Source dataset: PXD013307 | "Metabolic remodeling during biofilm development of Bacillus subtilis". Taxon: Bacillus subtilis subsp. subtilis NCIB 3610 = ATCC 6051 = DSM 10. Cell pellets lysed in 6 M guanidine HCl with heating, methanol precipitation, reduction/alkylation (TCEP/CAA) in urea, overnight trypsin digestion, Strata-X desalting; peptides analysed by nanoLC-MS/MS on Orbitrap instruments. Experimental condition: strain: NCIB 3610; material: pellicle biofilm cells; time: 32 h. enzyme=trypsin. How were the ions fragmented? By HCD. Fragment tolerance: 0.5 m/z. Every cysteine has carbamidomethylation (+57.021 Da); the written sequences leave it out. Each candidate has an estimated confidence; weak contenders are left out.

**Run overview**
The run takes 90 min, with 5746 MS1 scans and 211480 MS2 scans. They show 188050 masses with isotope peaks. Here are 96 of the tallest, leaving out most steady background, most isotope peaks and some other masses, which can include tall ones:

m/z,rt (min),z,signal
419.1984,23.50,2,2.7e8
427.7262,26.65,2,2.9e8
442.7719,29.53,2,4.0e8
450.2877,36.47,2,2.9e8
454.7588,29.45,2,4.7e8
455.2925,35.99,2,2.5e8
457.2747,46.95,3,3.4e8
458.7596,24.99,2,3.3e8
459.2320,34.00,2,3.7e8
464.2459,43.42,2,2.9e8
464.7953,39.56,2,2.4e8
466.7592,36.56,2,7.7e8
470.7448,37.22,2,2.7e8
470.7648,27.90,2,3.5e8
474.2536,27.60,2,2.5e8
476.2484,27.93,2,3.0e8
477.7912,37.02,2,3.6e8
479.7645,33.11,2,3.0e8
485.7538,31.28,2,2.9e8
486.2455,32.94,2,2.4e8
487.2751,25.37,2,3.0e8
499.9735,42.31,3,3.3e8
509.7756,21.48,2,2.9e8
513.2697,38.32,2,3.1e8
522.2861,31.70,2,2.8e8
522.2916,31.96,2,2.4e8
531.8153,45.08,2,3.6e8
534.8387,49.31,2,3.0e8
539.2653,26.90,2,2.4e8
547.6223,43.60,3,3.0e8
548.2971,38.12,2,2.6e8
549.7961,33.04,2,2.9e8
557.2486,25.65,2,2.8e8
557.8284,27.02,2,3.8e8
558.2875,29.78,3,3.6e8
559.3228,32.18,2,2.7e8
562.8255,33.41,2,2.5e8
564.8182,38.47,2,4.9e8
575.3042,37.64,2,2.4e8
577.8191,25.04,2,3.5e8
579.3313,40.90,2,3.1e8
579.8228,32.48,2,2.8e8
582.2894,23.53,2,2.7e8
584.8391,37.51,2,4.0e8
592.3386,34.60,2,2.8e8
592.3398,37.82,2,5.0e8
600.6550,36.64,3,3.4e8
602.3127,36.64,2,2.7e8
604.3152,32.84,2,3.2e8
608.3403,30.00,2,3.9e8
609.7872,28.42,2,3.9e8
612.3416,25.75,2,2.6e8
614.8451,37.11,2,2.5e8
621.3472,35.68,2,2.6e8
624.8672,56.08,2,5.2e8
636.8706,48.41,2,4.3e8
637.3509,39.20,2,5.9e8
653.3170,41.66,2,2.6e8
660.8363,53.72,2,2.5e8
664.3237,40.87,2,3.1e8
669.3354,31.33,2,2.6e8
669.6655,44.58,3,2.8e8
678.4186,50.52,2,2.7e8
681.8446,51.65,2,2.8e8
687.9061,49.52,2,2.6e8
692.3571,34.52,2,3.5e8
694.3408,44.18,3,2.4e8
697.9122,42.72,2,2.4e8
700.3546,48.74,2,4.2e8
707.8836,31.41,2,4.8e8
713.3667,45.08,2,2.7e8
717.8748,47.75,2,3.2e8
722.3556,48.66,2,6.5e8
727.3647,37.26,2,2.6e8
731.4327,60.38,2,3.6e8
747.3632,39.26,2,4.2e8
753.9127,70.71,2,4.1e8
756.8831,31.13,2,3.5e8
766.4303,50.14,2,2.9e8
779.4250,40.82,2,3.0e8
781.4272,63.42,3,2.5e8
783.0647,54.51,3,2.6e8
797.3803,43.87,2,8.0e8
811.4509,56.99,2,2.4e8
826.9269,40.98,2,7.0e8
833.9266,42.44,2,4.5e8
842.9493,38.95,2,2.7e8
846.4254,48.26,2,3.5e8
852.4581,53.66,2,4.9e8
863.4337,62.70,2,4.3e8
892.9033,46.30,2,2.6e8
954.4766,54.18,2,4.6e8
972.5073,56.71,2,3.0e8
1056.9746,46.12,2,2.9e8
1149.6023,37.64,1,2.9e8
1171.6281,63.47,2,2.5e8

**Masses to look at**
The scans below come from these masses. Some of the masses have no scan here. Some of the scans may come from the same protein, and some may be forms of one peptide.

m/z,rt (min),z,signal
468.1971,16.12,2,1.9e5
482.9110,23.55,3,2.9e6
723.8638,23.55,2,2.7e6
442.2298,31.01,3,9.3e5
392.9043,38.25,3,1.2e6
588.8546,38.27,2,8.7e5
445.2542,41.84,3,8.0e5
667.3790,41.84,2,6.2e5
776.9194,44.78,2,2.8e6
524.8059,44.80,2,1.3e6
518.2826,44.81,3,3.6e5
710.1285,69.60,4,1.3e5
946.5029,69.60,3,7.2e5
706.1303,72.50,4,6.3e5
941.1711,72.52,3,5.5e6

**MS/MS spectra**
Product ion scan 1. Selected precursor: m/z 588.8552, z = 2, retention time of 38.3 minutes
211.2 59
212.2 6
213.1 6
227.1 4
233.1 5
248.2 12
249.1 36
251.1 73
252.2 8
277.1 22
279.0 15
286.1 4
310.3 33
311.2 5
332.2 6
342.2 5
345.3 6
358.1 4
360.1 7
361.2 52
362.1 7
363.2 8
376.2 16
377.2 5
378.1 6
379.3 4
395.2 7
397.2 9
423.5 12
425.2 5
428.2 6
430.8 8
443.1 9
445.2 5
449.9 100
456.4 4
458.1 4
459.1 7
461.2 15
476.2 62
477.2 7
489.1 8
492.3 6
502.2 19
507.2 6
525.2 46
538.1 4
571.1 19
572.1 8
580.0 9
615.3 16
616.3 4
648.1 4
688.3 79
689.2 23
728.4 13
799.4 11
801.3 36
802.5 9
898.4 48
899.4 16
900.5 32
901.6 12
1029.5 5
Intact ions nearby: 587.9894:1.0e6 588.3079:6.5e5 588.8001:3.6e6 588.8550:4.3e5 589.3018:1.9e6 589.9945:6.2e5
Suggested sequence: FETAILGLGKK
ID confidence: good, 90%
Other candidates: none
From: 33 kDa chaperonin (hslO, P37565)
Assignments:
211.2 59 unknown
212.2 6 unknown
213.1 6 unknown
227.1 4 unknown
233.1 5 unknown
248.2 12 unknown
249.1 36 a(2)
251.1 73 unknown
252.2 8 unknown
277.1 22 b(2)
279.0 15 unknown
286.1 4 unknown
310.3 33 unknown
311.2 5 unknown
332.2 6 y(3)
342.2 5 unknown
345.3 6 unknown
358.1 4 unknown
360.1 7 b(3)-H2O
361.2 52 unknown
362.1 7 unknown
363.2 8 unknown
376.2 16 unknown
377.2 5 unknown
378.1 6 b(3)
379.3 4 unknown
395.2 7 unknown
397.2 9 unknown
423.5 12 unknown
425.2 5 unknown
428.2 6 y(4)-NH3
430.8 8 unknown
443.1 9 unknown
445.2 5 y(4)
449.9 100 unknown
456.4 4 unknown
458.1 4 unknown
459.1 7 unknown
461.2 15 unknown
476.2 62 unknown
477.2 7 unknown
489.1 8 unknown
492.3 6 unknown
502.2 19 y(5)
507.2 6 unknown
525.2 46 unknown
538.1 4 unknown
571.1 19 unknown
572.1 8 unknown
580.0 9 parent-H2O^2
615.3 16 y(6)
616.3 4 y(6) iso1
648.1 4 unknown
688.3 79 unknown
689.2 23 unknown
728.4 13 y(7)
799.4 11 y(8)
801.3 36 unknown
802.5 9 unknown
898.4 48 unknown
899.4 16 unknown
900.5 32 y(9)
901.6 12 y(9) iso1
1029.5 5 y(10)

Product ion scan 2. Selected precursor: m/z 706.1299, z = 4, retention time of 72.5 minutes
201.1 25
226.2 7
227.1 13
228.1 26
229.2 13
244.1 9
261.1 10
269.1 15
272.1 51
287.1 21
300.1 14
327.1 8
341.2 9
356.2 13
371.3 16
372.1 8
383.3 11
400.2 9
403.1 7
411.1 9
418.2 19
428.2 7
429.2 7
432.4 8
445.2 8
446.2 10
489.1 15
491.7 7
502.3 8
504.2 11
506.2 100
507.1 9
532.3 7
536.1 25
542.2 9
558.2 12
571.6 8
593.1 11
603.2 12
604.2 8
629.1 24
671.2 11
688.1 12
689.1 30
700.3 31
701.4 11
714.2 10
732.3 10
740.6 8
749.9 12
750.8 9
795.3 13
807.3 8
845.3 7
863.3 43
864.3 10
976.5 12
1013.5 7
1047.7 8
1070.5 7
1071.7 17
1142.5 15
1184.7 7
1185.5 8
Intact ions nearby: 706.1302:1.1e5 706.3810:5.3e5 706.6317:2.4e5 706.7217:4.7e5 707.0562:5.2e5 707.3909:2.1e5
Suggested sequence: GLTPEEILEEVLGEKPEILETMPVR
ID confidence: good, 90%
Other candidates: none
From: 33 kDa chaperonin (hslO, P37565)
Assignments:
201.1 25 unknown
226.2 7 unknown
227.1 13 unknown
228.1 26 unknown
229.2 13 unknown
244.1 9 a(3)
261.1 10 unknown
269.1 15 unknown
272.1 51 b(3)
287.1 21 unknown
300.1 14 unknown
327.1 8 unknown
341.2 9 a(4)
356.2 13 unknown
371.3 16 y(3)
372.1 8 unknown
383.3 11 unknown
400.2 9 unknown
403.1 7 unknown
411.1 9 unknown
418.2 19 unknown
428.2 7 unknown
429.2 7 unknown
432.4 8 unknown
445.2 8 unknown
446.2 10 unknown
489.1 15 unknown
491.7 7 b(9)^2
502.3 8 y(4)
504.2 11 unknown
506.2 100 unknown
507.1 9 unknown
532.3 7 unknown
536.1 25 unknown
542.2 9 unknown
558.2 12 unknown
571.6 8 unknown
593.1 11 unknown
603.2 12 y(5)
604.2 8 unknown
629.1 24 unknown
671.2 11 unknown
688.1 12 unknown
689.1 30 unknown
700.3 31 unknown
701.4 11 unknown
714.2 10 y(6)-H2O
732.3 10 y(6)
740.6 8 unknown
749.9 12 y(13)^2
750.8 9 unknown
795.3 13 unknown
807.3 8 unknown
845.3 7 y(7)
863.3 43 unknown
864.3 10 unknown
976.5 12 unknown
1013.5 7 unknown
1047.7 8 unknown
1070.5 7 y(9)-NH3
1071.7 17 unknown
1142.5 15 unknown
1184.7 7 y(10)
1185.5 8 unknown

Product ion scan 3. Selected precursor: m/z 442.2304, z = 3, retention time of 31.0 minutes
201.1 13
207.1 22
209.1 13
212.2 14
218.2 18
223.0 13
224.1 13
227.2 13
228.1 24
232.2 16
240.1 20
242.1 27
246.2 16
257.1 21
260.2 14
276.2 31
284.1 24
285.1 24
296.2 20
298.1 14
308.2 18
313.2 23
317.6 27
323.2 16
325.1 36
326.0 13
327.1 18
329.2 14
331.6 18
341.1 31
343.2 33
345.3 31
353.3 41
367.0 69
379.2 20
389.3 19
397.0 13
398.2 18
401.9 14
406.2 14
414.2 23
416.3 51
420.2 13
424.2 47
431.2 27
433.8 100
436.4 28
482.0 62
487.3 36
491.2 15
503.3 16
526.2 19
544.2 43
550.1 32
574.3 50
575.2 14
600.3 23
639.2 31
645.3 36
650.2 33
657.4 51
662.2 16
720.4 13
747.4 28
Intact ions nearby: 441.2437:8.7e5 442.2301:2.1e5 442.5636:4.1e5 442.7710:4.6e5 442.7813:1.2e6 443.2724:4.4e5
Suggested sequence: HGTWPTASAALGR
ID confidence: firm, 99%
Other candidates: none
From: 33 kDa chaperonin (hslO, P37565)
Assignments:
201.1 13 unknown
207.1 22 unknown
209.1 13 unknown
212.2 14 unknown
218.2 18 unknown
223.0 13 unknown
224.1 13 unknown
227.2 13 unknown
228.1 24 unknown
232.2 16 y(2)
240.1 20 unknown
242.1 27 unknown
246.2 16 unknown
257.1 21 unknown
260.2 14 unknown
276.2 31 unknown
284.1 24 unknown
285.1 24 unknown
296.2 20 b(3)
298.1 14 unknown
308.2 18 unknown
313.2 23 unknown
317.6 27 unknown
323.2 16 y(7)^2
325.1 36 unknown
326.0 13 unknown
327.1 18 unknown
329.2 14 unknown
331.6 18 unknown
341.1 31 b(6)^2
343.2 33 unknown
345.3 31 y(3)
353.3 41 unknown
367.0 69 unknown
379.2 20 unknown
389.3 19 unknown
397.0 13 unknown
398.2 18 y(4)-H2O
401.9 14 unknown
406.2 14 unknown
414.2 23 unknown
416.3 51 y(4)
420.2 13 unknown
424.2 47 unknown
431.2 27 unknown
433.8 100 unknown
436.4 28 unknown
482.0 62 unknown
487.3 36 y(5)
491.2 15 unknown
503.3 16 unknown
526.2 19 unknown
544.2 43 unknown
550.1 32 unknown
574.3 50 y(6)
575.2 14 y(6) iso1
600.3 23 unknown
639.2 31 unknown
645.3 36 y(7)
650.2 33 unknown
657.4 51 unknown
662.2 16 unknown
720.4 13 unknown
747.4 28 unknown

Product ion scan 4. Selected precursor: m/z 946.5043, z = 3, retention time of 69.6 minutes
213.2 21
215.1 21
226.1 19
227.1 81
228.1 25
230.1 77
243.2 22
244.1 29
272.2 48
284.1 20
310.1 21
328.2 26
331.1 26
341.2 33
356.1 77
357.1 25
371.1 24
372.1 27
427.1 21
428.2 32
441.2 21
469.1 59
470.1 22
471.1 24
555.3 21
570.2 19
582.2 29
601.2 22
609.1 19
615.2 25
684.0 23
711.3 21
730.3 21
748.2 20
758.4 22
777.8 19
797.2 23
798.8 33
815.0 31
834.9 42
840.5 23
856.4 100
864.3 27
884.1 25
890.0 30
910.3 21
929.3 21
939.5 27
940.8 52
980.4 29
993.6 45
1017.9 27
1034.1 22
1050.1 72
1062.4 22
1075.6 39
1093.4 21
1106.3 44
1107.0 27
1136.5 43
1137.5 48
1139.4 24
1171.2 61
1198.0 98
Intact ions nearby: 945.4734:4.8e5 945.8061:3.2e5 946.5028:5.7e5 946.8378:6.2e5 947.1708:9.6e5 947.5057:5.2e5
Against scan 2, this peptide measures about 16.00 Da heavier. The peaks in common include that scan's b(3) and y(3). Shifted by that mass: that scan's y(6) to 748.2.
Suggested sequence: GLTPEEILEEVLGEKPEILETM[Oxidation]PVR
ID confidence: good, 90%
Other candidates: none
From: 33 kDa chaperonin (hslO, P37565)
Assignments:
213.2 21 unknown
215.1 21 unknown
226.1 19 unknown
227.1 81 unknown
228.1 25 unknown
230.1 77 unknown
243.2 22 unknown
244.1 29 a(3)
272.2 48 b(3)
284.1 20 unknown
310.1 21 y(5)^2
328.2 26 unknown
331.1 26 unknown
341.2 33 unknown
356.1 77 unknown
357.1 25 unknown
371.1 24 y(3)
372.1 27 unknown
427.1 21 unknown
428.2 32 unknown
441.2 21 unknown
469.1 59 unknown
470.1 22 unknown
471.1 24 unknown
555.3 21 unknown
570.2 19 unknown
582.2 29 unknown
601.2 22 unknown
609.1 19 unknown
615.2 25 unknown
684.0 23 unknown
711.3 21 unknown
730.3 21 y(6)-H2O
748.2 20 y(6)
758.4 22 unknown
777.8 19 unknown
797.2 23 unknown
798.8 33 unknown
815.0 31 unknown
834.9 42 unknown
840.5 23 unknown
856.4 100 y(22)^3
864.3 27 y(15)^2
884.1 25 unknown
890.0 30 y(23)^3
910.3 21 unknown
929.3 21 unknown
939.5 27 unknown
940.8 52 parent-H2O^3
980.4 29 unknown
993.6 45 unknown
1017.9 27 unknown
1034.1 22 unknown
1050.1 72 unknown
1062.4 22 unknown
1075.6 39 unknown
1093.4 21 unknown
1106.3 44 y(19)^2
1107.0 27 unknown
1136.5 43 unknown
1137.5 48 unknown
1139.4 24 unknown
1171.2 61 unknown
1198.0 98 unknown

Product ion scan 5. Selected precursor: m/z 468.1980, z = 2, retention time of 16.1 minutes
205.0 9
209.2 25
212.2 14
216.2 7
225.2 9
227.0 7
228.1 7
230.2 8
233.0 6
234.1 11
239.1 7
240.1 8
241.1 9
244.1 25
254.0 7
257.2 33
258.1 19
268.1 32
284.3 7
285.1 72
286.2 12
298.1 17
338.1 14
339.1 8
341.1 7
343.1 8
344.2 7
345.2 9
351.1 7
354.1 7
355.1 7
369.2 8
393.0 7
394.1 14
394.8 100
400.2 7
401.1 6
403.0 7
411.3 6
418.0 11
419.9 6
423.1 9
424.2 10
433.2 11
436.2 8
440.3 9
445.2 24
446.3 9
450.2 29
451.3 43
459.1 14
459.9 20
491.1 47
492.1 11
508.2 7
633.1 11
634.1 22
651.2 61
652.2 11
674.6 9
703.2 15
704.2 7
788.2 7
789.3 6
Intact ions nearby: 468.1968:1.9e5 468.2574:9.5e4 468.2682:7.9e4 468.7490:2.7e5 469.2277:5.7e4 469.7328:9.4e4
Suggested sequence: FHCPCSK
ID confidence: firm, 99%
Other candidates: none
From: 33 kDa chaperonin (hslO, P37565)
Assignments:
205.0 9 unknown
209.2 25 unknown
212.2 14 unknown
216.2 7 unknown
225.2 9 unknown
227.0 7 unknown
228.1 7 unknown
230.2 8 unknown
233.0 6 unknown
234.1 11 y(2)
239.1 7 unknown
240.1 8 unknown
241.1 9 unknown
244.1 25 unknown
254.0 7 unknown
257.2 33 a(2)
258.1 19 unknown
268.1 32 unknown
284.3 7 unknown
285.1 72 b(2)
286.2 12 unknown
298.1 17 unknown
338.1 14 unknown
339.1 8 unknown
341.1 7 unknown
343.1 8 unknown
344.2 7 unknown
345.2 9 unknown
351.1 7 unknown
354.1 7 unknown
355.1 7 unknown
369.2 8 unknown
393.0 7 unknown
394.1 14 y(3)
394.8 100 y(6)^2
400.2 7 unknown
401.1 6 unknown
403.0 7 unknown
411.3 6 unknown
418.0 11 unknown
419.9 6 unknown
423.1 9 unknown
424.2 10 unknown
433.2 11 unknown
436.2 8 unknown
440.3 9 unknown
445.2 24 b(3)
446.3 9 b(3) iso1
450.2 29 unknown
451.3 43 unknown
459.1 14 parent-H2O^2
459.9 20 unknown
491.1 47 y(4)
492.1 11 y(4) iso1
508.2 7 unknown
633.1 11 y(5)-H2O
634.1 22 unknown
651.2 61 y(5)
652.2 11 y(5) iso1
674.6 9 unknown
703.2 15 unknown
704.2 7 unknown
788.2 7 y(6)
789.3 6 unknown

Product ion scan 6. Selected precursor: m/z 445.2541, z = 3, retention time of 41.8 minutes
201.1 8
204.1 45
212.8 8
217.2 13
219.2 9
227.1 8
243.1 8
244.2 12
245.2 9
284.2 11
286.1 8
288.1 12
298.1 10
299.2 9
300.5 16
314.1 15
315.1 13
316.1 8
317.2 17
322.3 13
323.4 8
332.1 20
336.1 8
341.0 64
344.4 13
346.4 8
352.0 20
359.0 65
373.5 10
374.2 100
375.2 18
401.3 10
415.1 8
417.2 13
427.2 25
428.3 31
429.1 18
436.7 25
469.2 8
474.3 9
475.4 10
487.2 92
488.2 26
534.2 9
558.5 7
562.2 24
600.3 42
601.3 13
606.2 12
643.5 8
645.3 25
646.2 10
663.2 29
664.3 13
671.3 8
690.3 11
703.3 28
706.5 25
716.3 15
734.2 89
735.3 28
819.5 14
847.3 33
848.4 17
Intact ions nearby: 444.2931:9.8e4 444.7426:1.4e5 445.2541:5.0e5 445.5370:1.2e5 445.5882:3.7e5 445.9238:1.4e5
Suggested sequence: ERFETAILGLGK
ID confidence: firm, 99%
Other candidates: none
From: 33 kDa chaperonin (hslO, P37565)
Assignments:
201.1 8 unknown
204.1 45 y(2)
212.8 8 unknown
217.2 13 b(3)^2
219.2 9 unknown
227.1 8 unknown
243.1 8 unknown
244.2 12 y(5)^2
245.2 9 unknown
284.2 11 unknown
286.1 8 b(2)
288.1 12 unknown
298.1 10 unknown
299.2 9 unknown
300.5 16 y(6)^2
314.1 15 unknown
315.1 13 unknown
316.1 8 unknown
317.2 17 y(3)
322.3 13 unknown
323.4 8 unknown
332.1 20 b(5)^2
336.1 8 y(7)^2
341.0 64 unknown
344.4 13 unknown
346.4 8 unknown
352.0 20 unknown
359.0 65 unknown
373.5 10 unknown
374.2 100 y(4)
375.2 18 y(4) iso1
401.3 10 unknown
415.1 8 unknown
417.2 13 unknown
427.2 25 unknown
428.3 31 unknown
429.1 18 unknown
436.7 25 unknown
469.2 8 y(5)-H2O
474.3 9 unknown
475.4 10 unknown
487.2 92 y(5)
488.2 26 y(5) iso1
534.2 9 a(4)
558.5 7 unknown
562.2 24 b(4)
600.3 42 y(6)
601.3 13 y(6) iso1
606.2 12 unknown
643.5 8 unknown
645.3 25 unknown
646.2 10 unknown
663.2 29 b(5)
664.3 13 b(5) iso1
671.3 8 y(7)
690.3 11 unknown
703.3 28 unknown
706.5 25 unknown
716.3 15 b(6)-H2O
734.2 89 b(6)
735.3 28 b(6) iso1
819.5 14 unknown
847.3 33 b(7)
848.4 17 b(7) iso1

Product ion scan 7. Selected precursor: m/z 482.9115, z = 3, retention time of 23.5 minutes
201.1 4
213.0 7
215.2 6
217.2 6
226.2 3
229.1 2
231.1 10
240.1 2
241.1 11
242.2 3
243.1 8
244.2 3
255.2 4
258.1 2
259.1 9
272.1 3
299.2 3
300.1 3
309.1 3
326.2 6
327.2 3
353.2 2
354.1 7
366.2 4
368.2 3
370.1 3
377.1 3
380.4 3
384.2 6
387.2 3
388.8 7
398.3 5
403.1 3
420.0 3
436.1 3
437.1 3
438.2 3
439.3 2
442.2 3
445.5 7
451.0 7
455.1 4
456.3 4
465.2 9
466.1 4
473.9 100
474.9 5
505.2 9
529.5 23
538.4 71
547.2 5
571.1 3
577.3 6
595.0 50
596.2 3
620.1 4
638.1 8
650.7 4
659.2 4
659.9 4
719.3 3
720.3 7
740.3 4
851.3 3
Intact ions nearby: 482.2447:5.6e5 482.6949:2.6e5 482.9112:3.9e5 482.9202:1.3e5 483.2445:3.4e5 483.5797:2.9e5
Suggested sequence: EELEGLRDQTTR
ID confidence: firm, 99%
Other candidates: none
From: 33 kDa chaperonin (hslO, P37565)
Assignments:
201.1 4 unknown
213.0 7 unknown
215.2 6 unknown
217.2 6 unknown
226.2 3 unknown
229.1 2 unknown
231.1 10 a(2)
240.1 2 unknown
241.1 11 b(2)-H2O
242.2 3 unknown
243.1 8 unknown
244.2 3 unknown
255.2 4 unknown
258.1 2 unknown
259.1 9 b(2)
272.1 3 unknown
299.2 3 unknown
300.1 3 unknown
309.1 3 unknown
326.2 6 unknown
327.2 3 unknown
353.2 2 unknown
354.1 7 unknown
366.2 4 unknown
368.2 3 unknown
370.1 3 unknown
377.1 3 y(3)
380.4 3 unknown
384.2 6 unknown
387.2 3 unknown
388.8 7 unknown
398.3 5 unknown
403.1 3 unknown
420.0 3 unknown
436.1 3 unknown
437.1 3 unknown
438.2 3 unknown
439.3 2 unknown
442.2 3 unknown
445.5 7 unknown
451.0 7 unknown
455.1 4 unknown
456.3 4 unknown
465.2 9 y(8)-NH3^2 or y(8)-H2O^2
466.1 4 unknown
473.9 100 y(8)^2
474.9 5 unknown
505.2 9 y(4)
529.5 23 y(9)-H2O^2
538.4 71 y(9)^2
547.2 5 unknown
571.1 3 unknown
577.3 6 unknown
595.0 50 y(10)^2
596.2 3 unknown
620.1 4 unknown
638.1 8 unknown
650.7 4 unknown
659.2 4 unknown
659.9 4 unknown
719.3 3 unknown
720.3 7 unknown
740.3 4 unknown
851.3 3 unknown

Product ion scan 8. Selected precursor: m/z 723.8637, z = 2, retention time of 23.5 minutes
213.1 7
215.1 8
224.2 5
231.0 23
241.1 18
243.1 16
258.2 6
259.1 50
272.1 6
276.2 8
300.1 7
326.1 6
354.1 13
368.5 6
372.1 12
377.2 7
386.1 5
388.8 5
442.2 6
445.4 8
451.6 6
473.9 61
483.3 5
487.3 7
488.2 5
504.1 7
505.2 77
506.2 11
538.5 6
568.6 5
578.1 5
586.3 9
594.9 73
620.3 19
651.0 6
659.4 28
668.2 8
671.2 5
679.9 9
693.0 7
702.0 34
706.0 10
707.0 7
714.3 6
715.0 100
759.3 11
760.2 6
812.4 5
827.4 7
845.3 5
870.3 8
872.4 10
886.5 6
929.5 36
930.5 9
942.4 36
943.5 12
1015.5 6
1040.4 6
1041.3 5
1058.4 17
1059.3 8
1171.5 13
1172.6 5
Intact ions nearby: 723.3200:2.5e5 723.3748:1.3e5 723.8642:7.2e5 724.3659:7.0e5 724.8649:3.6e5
Same neutral mass as scan 7, at another charge and at about the same time. The peaks in common include scan 7's b(2), y(3), y(4), y(8)^2 and y(10)^2.
Suggested sequence: EELEGLRDQTTR
ID confidence: firm, 99%
Other candidates: none
From: 33 kDa chaperonin (hslO, P37565)
Assignments:
213.1 7 unknown
215.1 8 unknown
224.2 5 unknown
231.0 23 a(2)
241.1 18 b(2)-H2O
243.1 16 unknown
258.2 6 y(2)-H2O
259.1 50 b(2)
272.1 6 unknown
276.2 8 y(2)
300.1 7 unknown
326.1 6 unknown
354.1 13 b(3)-H2O
368.5 6 unknown
372.1 12 b(3)
377.2 7 y(3)
386.1 5 unknown
388.8 5 y(6)^2
442.2 6 unknown
445.4 8 y(7)^2
451.6 6 unknown
473.9 61 y(8)^2
483.3 5 b(4)-H2O
487.3 7 y(4)-H2O
488.2 5 unknown
504.1 7 unknown
505.2 77 y(4)
506.2 11 y(4) iso1
538.5 6 unknown
568.6 5 unknown
578.1 5 unknown
586.3 9 unknown
594.9 73 y(10)^2
620.3 19 y(5)
651.0 6 unknown
659.4 28 y(11)^2
668.2 8 unknown
671.2 5 b(6)
679.9 9 unknown
693.0 7 unknown
702.0 34 unknown
706.0 10 unknown
707.0 7 unknown
714.3 6 unknown
715.0 100 parent-H2O^2
759.3 11 y(6)-NH3
760.2 6 y(6)-NH3 iso1
812.4 5 unknown
827.4 7 b(7)
845.3 5 unknown
870.3 8 unknown
872.4 10 y(7)-NH3
886.5 6 unknown
929.5 36 y(8)-NH3
930.5 9 y(8)-NH3 iso1
942.4 36 b(8)
943.5 12 b(8) iso1
1015.5 6 unknown
1040.4 6 unknown
1041.3 5 unknown
1058.4 17 y(9)-NH3
1059.3 8 y(9)-NH3 iso1
1171.5 13 b(10)
1172.6 5 b(10) iso1

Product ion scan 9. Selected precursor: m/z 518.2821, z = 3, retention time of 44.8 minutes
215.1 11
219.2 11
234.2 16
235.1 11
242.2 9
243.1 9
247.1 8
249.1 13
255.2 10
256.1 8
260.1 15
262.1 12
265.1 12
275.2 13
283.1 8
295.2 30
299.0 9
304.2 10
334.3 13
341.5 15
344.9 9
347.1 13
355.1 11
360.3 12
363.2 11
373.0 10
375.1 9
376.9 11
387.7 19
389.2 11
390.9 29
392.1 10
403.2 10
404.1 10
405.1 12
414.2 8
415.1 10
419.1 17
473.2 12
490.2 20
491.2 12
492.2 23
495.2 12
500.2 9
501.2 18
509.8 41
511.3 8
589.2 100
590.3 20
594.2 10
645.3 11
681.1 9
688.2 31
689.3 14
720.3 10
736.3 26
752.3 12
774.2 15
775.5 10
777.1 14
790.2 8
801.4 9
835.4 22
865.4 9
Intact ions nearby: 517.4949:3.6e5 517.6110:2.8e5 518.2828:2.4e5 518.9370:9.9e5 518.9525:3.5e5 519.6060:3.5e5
Suggested sequence: IEGGGPIGAIVADANAK
ID confidence: firm, 99%
Other candidates: none
From: 33 kDa chaperonin (hslO, P37565)
Assignments:
215.1 11 a(2)
219.2 11 unknown
234.2 16 unknown
235.1 11 unknown
242.2 9 unknown
243.1 9 b(2)
247.1 8 unknown
249.1 13 unknown
255.2 10 unknown
256.1 8 unknown
260.1 15 unknown
262.1 12 unknown
265.1 12 unknown
275.2 13 unknown
283.1 8 unknown
295.2 30 y(6)^2
299.0 9 unknown
304.2 10 unknown
334.3 13 unknown
341.5 15 unknown
344.9 9 unknown
347.1 13 unknown
355.1 11 unknown
360.3 12 unknown
363.2 11 unknown
373.0 10 unknown
375.1 9 unknown
376.9 11 b(9)^2
387.7 19 unknown
389.2 11 unknown
390.9 29 unknown
392.1 10 unknown
403.2 10 y(4)
404.1 10 unknown
405.1 12 unknown
414.2 8 b(5)
415.1 10 unknown
419.1 17 unknown
473.2 12 unknown
490.2 20 unknown
491.2 12 unknown
492.2 23 unknown
495.2 12 unknown
500.2 9 unknown
501.2 18 unknown
509.8 41 b(12)-H2O^2 or b(12)-NH3^2
511.3 8 b(6)
589.2 100 y(6)
590.3 20 y(6) iso1
594.2 10 unknown
645.3 11 unknown
681.1 9 unknown
688.2 31 y(7)
689.3 14 y(7) iso1
720.3 10 y(16)^2
736.3 26 unknown
752.3 12 b(9)
774.2 15 unknown
775.5 10 unknown
777.1 14 unknown
790.2 8 unknown
801.4 9 y(8)
835.4 22 unknown
865.4 9 b(10)

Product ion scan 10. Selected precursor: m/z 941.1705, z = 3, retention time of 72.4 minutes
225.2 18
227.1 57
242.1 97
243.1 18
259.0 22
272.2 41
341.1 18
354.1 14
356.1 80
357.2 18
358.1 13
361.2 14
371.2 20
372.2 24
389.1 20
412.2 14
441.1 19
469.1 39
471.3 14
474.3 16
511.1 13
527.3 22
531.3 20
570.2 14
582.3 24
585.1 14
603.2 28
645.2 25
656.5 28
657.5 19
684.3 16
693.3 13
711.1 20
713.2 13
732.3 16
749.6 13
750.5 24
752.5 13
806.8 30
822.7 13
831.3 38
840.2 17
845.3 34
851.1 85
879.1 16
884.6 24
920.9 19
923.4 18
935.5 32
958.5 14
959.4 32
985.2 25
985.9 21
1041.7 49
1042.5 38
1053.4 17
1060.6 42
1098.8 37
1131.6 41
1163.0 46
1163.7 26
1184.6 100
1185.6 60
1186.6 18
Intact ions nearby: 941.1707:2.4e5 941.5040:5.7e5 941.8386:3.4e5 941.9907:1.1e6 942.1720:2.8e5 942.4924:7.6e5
Same neutral mass as scan 2, in a different charge state and at about the same time. Recurring here: that scan's b(3), y(3), y(5), y(6), y(7) and y(10).
Suggested sequence: GLTPEEILEEVLGEKPEILETMPVR
ID confidence: firm, 99%
Other candidates: none
From: 33 kDa chaperonin (hslO, P37565)
Assignments:
225.2 18 unknown
227.1 57 unknown
242.1 97 unknown
243.1 18 unknown
259.0 22 unknown
272.2 41 b(3)
341.1 18 unknown
354.1 14 y(3)-NH3
356.1 80 unknown
357.2 18 unknown
358.1 13 unknown
361.2 14 unknown
371.2 20 y(3)
372.2 24 unknown
389.1 20 unknown
412.2 14 unknown
441.1 19 unknown
469.1 39 unknown
471.3 14 unknown
474.3 16 unknown
511.1 13 unknown
527.3 22 unknown
531.3 20 unknown
570.2 14 unknown
582.3 24 unknown
585.1 14 unknown
603.2 28 y(5)
645.2 25 unknown
656.5 28 unknown
657.5 19 unknown
684.3 16 unknown
693.3 13 unknown
711.1 20 unknown
713.2 13 unknown
732.3 16 y(6)
749.6 13 unknown
750.5 24 unknown
752.5 13 unknown
806.8 30 y(14)^2
822.7 13 unknown
831.3 38 unknown
840.2 17 unknown
845.3 34 y(7)
851.1 85 y(22)^3
879.1 16 unknown
884.6 24 y(23)^3
920.9 19 y(16)^2
923.4 18 unknown
935.5 32 parent-H2O^3
958.5 14 y(8)
959.4 32 unknown
985.2 25 y(17)^2
985.9 21 unknown
1041.7 49 y(18)^2
1042.5 38 unknown
1053.4 17 unknown
1060.6 42 unknown
1098.8 37 unknown
1131.6 41 unknown
1163.0 46 y(20)^2
1163.7 26 unknown
1184.6 100 y(10)
1185.6 60 y(10) iso1
1186.6 18 unknown

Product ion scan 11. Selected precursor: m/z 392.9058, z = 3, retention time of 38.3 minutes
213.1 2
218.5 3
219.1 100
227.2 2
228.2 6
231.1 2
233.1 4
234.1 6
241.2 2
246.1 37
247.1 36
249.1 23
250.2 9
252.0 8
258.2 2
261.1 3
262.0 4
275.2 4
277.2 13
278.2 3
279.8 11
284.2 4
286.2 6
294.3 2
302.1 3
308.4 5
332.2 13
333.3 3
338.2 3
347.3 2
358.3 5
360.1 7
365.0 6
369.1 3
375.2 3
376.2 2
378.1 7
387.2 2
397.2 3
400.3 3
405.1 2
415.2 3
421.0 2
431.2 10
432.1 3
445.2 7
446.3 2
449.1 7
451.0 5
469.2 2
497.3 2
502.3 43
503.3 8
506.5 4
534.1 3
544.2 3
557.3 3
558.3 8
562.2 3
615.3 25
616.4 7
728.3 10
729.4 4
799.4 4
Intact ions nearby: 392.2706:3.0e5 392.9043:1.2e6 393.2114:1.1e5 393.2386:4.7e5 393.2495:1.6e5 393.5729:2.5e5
Same neutral mass as scan 1, in a different charge state and at about the same time. Recurring here: scan 1's b(2), b(3), y(3), y(4), y(5), y(6), y(7) and y(8).
Suggested sequence: FETAILGLGKK
ID confidence: firm, 99%
Other candidates: none
From: 33 kDa chaperonin (hslO, P37565)
Assignments:
213.1 2 unknown
218.5 3 unknown
219.1 100 unknown
227.2 2 unknown
228.2 6 unknown
231.1 2 unknown
233.1 4 unknown
234.1 6 unknown
241.2 2 unknown
246.1 37 unknown
247.1 36 unknown
249.1 23 a(2)
250.2 9 unknown
252.0 8 unknown
258.2 2 unknown
261.1 3 unknown
262.0 4 unknown
275.2 4 y(2)
277.2 13 b(2)
278.2 3 unknown
279.8 11 unknown
284.2 4 unknown
286.2 6 unknown
294.3 2 unknown
302.1 3 unknown
308.4 5 unknown
332.2 13 y(3)
333.3 3 unknown
338.2 3 unknown
347.3 2 unknown
358.3 5 unknown
360.1 7 b(3)-H2O
365.0 6 unknown
369.1 3 unknown
375.2 3 unknown
376.2 2 unknown
378.1 7 b(3)
387.2 2 unknown
397.2 3 unknown
400.3 3 y(8)^2
405.1 2 unknown
415.2 3 unknown
421.0 2 unknown
431.2 10 b(4)-H2O
432.1 3 b(4)-H2O iso1
445.2 7 y(4)
446.3 2 y(4) iso1
449.1 7 b(4)
451.0 5 unknown
469.2 2 unknown
497.3 2 unknown
502.3 43 y(5)
503.3 8 y(5) iso1
506.5 4 unknown
534.1 3 unknown
544.2 3 unknown
557.3 3 unknown
558.3 8 unknown
562.2 3 b(5)
615.3 25 y(6)
616.4 7 y(6) iso1
728.3 10 y(7)
729.4 4 y(7) iso1
799.4 4 y(8)

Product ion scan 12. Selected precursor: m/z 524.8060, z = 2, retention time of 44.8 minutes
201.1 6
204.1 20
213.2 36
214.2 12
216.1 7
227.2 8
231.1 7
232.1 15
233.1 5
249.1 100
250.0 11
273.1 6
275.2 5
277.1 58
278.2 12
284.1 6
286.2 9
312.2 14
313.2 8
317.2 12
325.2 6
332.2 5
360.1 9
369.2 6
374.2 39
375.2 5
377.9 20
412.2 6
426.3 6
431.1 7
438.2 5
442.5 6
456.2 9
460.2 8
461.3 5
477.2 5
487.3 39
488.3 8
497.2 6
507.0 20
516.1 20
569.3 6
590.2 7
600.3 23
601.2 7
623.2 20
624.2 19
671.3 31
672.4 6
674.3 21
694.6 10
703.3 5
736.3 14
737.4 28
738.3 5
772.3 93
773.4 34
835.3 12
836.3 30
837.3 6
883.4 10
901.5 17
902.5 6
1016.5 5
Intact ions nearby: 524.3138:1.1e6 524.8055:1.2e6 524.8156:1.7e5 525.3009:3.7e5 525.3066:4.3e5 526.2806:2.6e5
Against scan 11, this peptide measures about 128.10 Da lighter. Recurring here: that scan's b(2). Shifted by that mass: scan 11's y(3) to 204.1 (y(2) here), y(4) to 317.2 (y(3) here), y(5) to 374.2 (y(4) here), y(6) to 487.3 (y(5) here), y(7) to 600.3 (y(6) here).
Suggested sequence: FETAILGLGK
ID confidence: firm, 99%
Other candidates: none
From: 33 kDa chaperonin (hslO, P37565)
Assignments:
201.1 6 unknown
204.1 20 y(2)
213.2 36 unknown
214.2 12 unknown
216.1 7 unknown
227.2 8 unknown
231.1 7 unknown
232.1 15 unknown
233.1 5 unknown
249.1 100 a(2)
250.0 11 unknown
273.1 6 unknown
275.2 5 unknown
277.1 58 b(2)
278.2 12 unknown
284.1 6 unknown
286.2 9 unknown
312.2 14 unknown
313.2 8 unknown
317.2 12 y(3)
325.2 6 unknown
332.2 5 unknown
360.1 9 b(3)-H2O
369.2 6 unknown
374.2 39 y(4)
375.2 5 y(4) iso1
377.9 20 b(3) or y(8)-H2O^2
412.2 6 unknown
426.3 6 unknown
431.1 7 b(4)-H2O
438.2 5 unknown
442.5 6 unknown
456.2 9 unknown
460.2 8 unknown
461.3 5 unknown
477.2 5 unknown
487.3 39 y(5)
488.3 8 y(5) iso1
497.2 6 unknown
507.0 20 unknown
516.1 20 parent-H2O^2
569.3 6 unknown
590.2 7 unknown
600.3 23 y(6)
601.2 7 y(6) iso1
623.2 20 unknown
624.2 19 unknown
671.3 31 y(7)
672.4 6 y(7) iso1
674.3 21 unknown
694.6 10 unknown
703.3 5 unknown
736.3 14 unknown
737.4 28 unknown
738.3 5 unknown
772.3 93 y(8)
773.4 34 y(8) iso1
835.3 12 unknown
836.3 30 unknown
837.3 6 unknown
883.4 10 y(9)-H2O
901.5 17 y(9)
902.5 6 unknown
1016.5 5 unknown

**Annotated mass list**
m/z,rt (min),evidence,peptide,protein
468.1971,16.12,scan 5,FHCPCSK,hslO
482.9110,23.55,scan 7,EELEGLRDQTTR,hslO
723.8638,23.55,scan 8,EELEGLRDQTTR,hslO
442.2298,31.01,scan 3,HGTWPTASAALGR,hslO
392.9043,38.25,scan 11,FETAILGLGKK,hslO
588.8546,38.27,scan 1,FETAILGLGKK,hslO
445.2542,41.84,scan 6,ERFETAILGLGK,hslO
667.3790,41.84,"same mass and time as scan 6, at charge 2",ERFETAILGLGK,hslO
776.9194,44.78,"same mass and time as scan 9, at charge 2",IEGGGPIGAIVADANAK,hslO
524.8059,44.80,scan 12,FETAILGLGK,hslO
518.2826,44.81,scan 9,IEGGGPIGAIVADANAK,hslO
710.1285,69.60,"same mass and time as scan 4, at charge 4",GLTPEEILEEVLGEKPEILETM[Oxidation]PVR,hslO
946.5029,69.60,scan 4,GLTPEEILEEVLGEKPEILETM[Oxidation]PVR,hslO
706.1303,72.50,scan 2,GLTPEEILEEVLGEKPEILETMPVR,hslO
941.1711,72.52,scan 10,GLTPEEILEEVLGEKPEILETMPVR,hslO

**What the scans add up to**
- Scans 1, 2, 3, 4, 5, 6, 7, 8, 9, 10, 11 and 12: 8 peptides of 33 kDa chaperonin (hslO, P37565). These scans cover residues 32-44, 66-82, 208-252 and 280-291 of its 291 residues.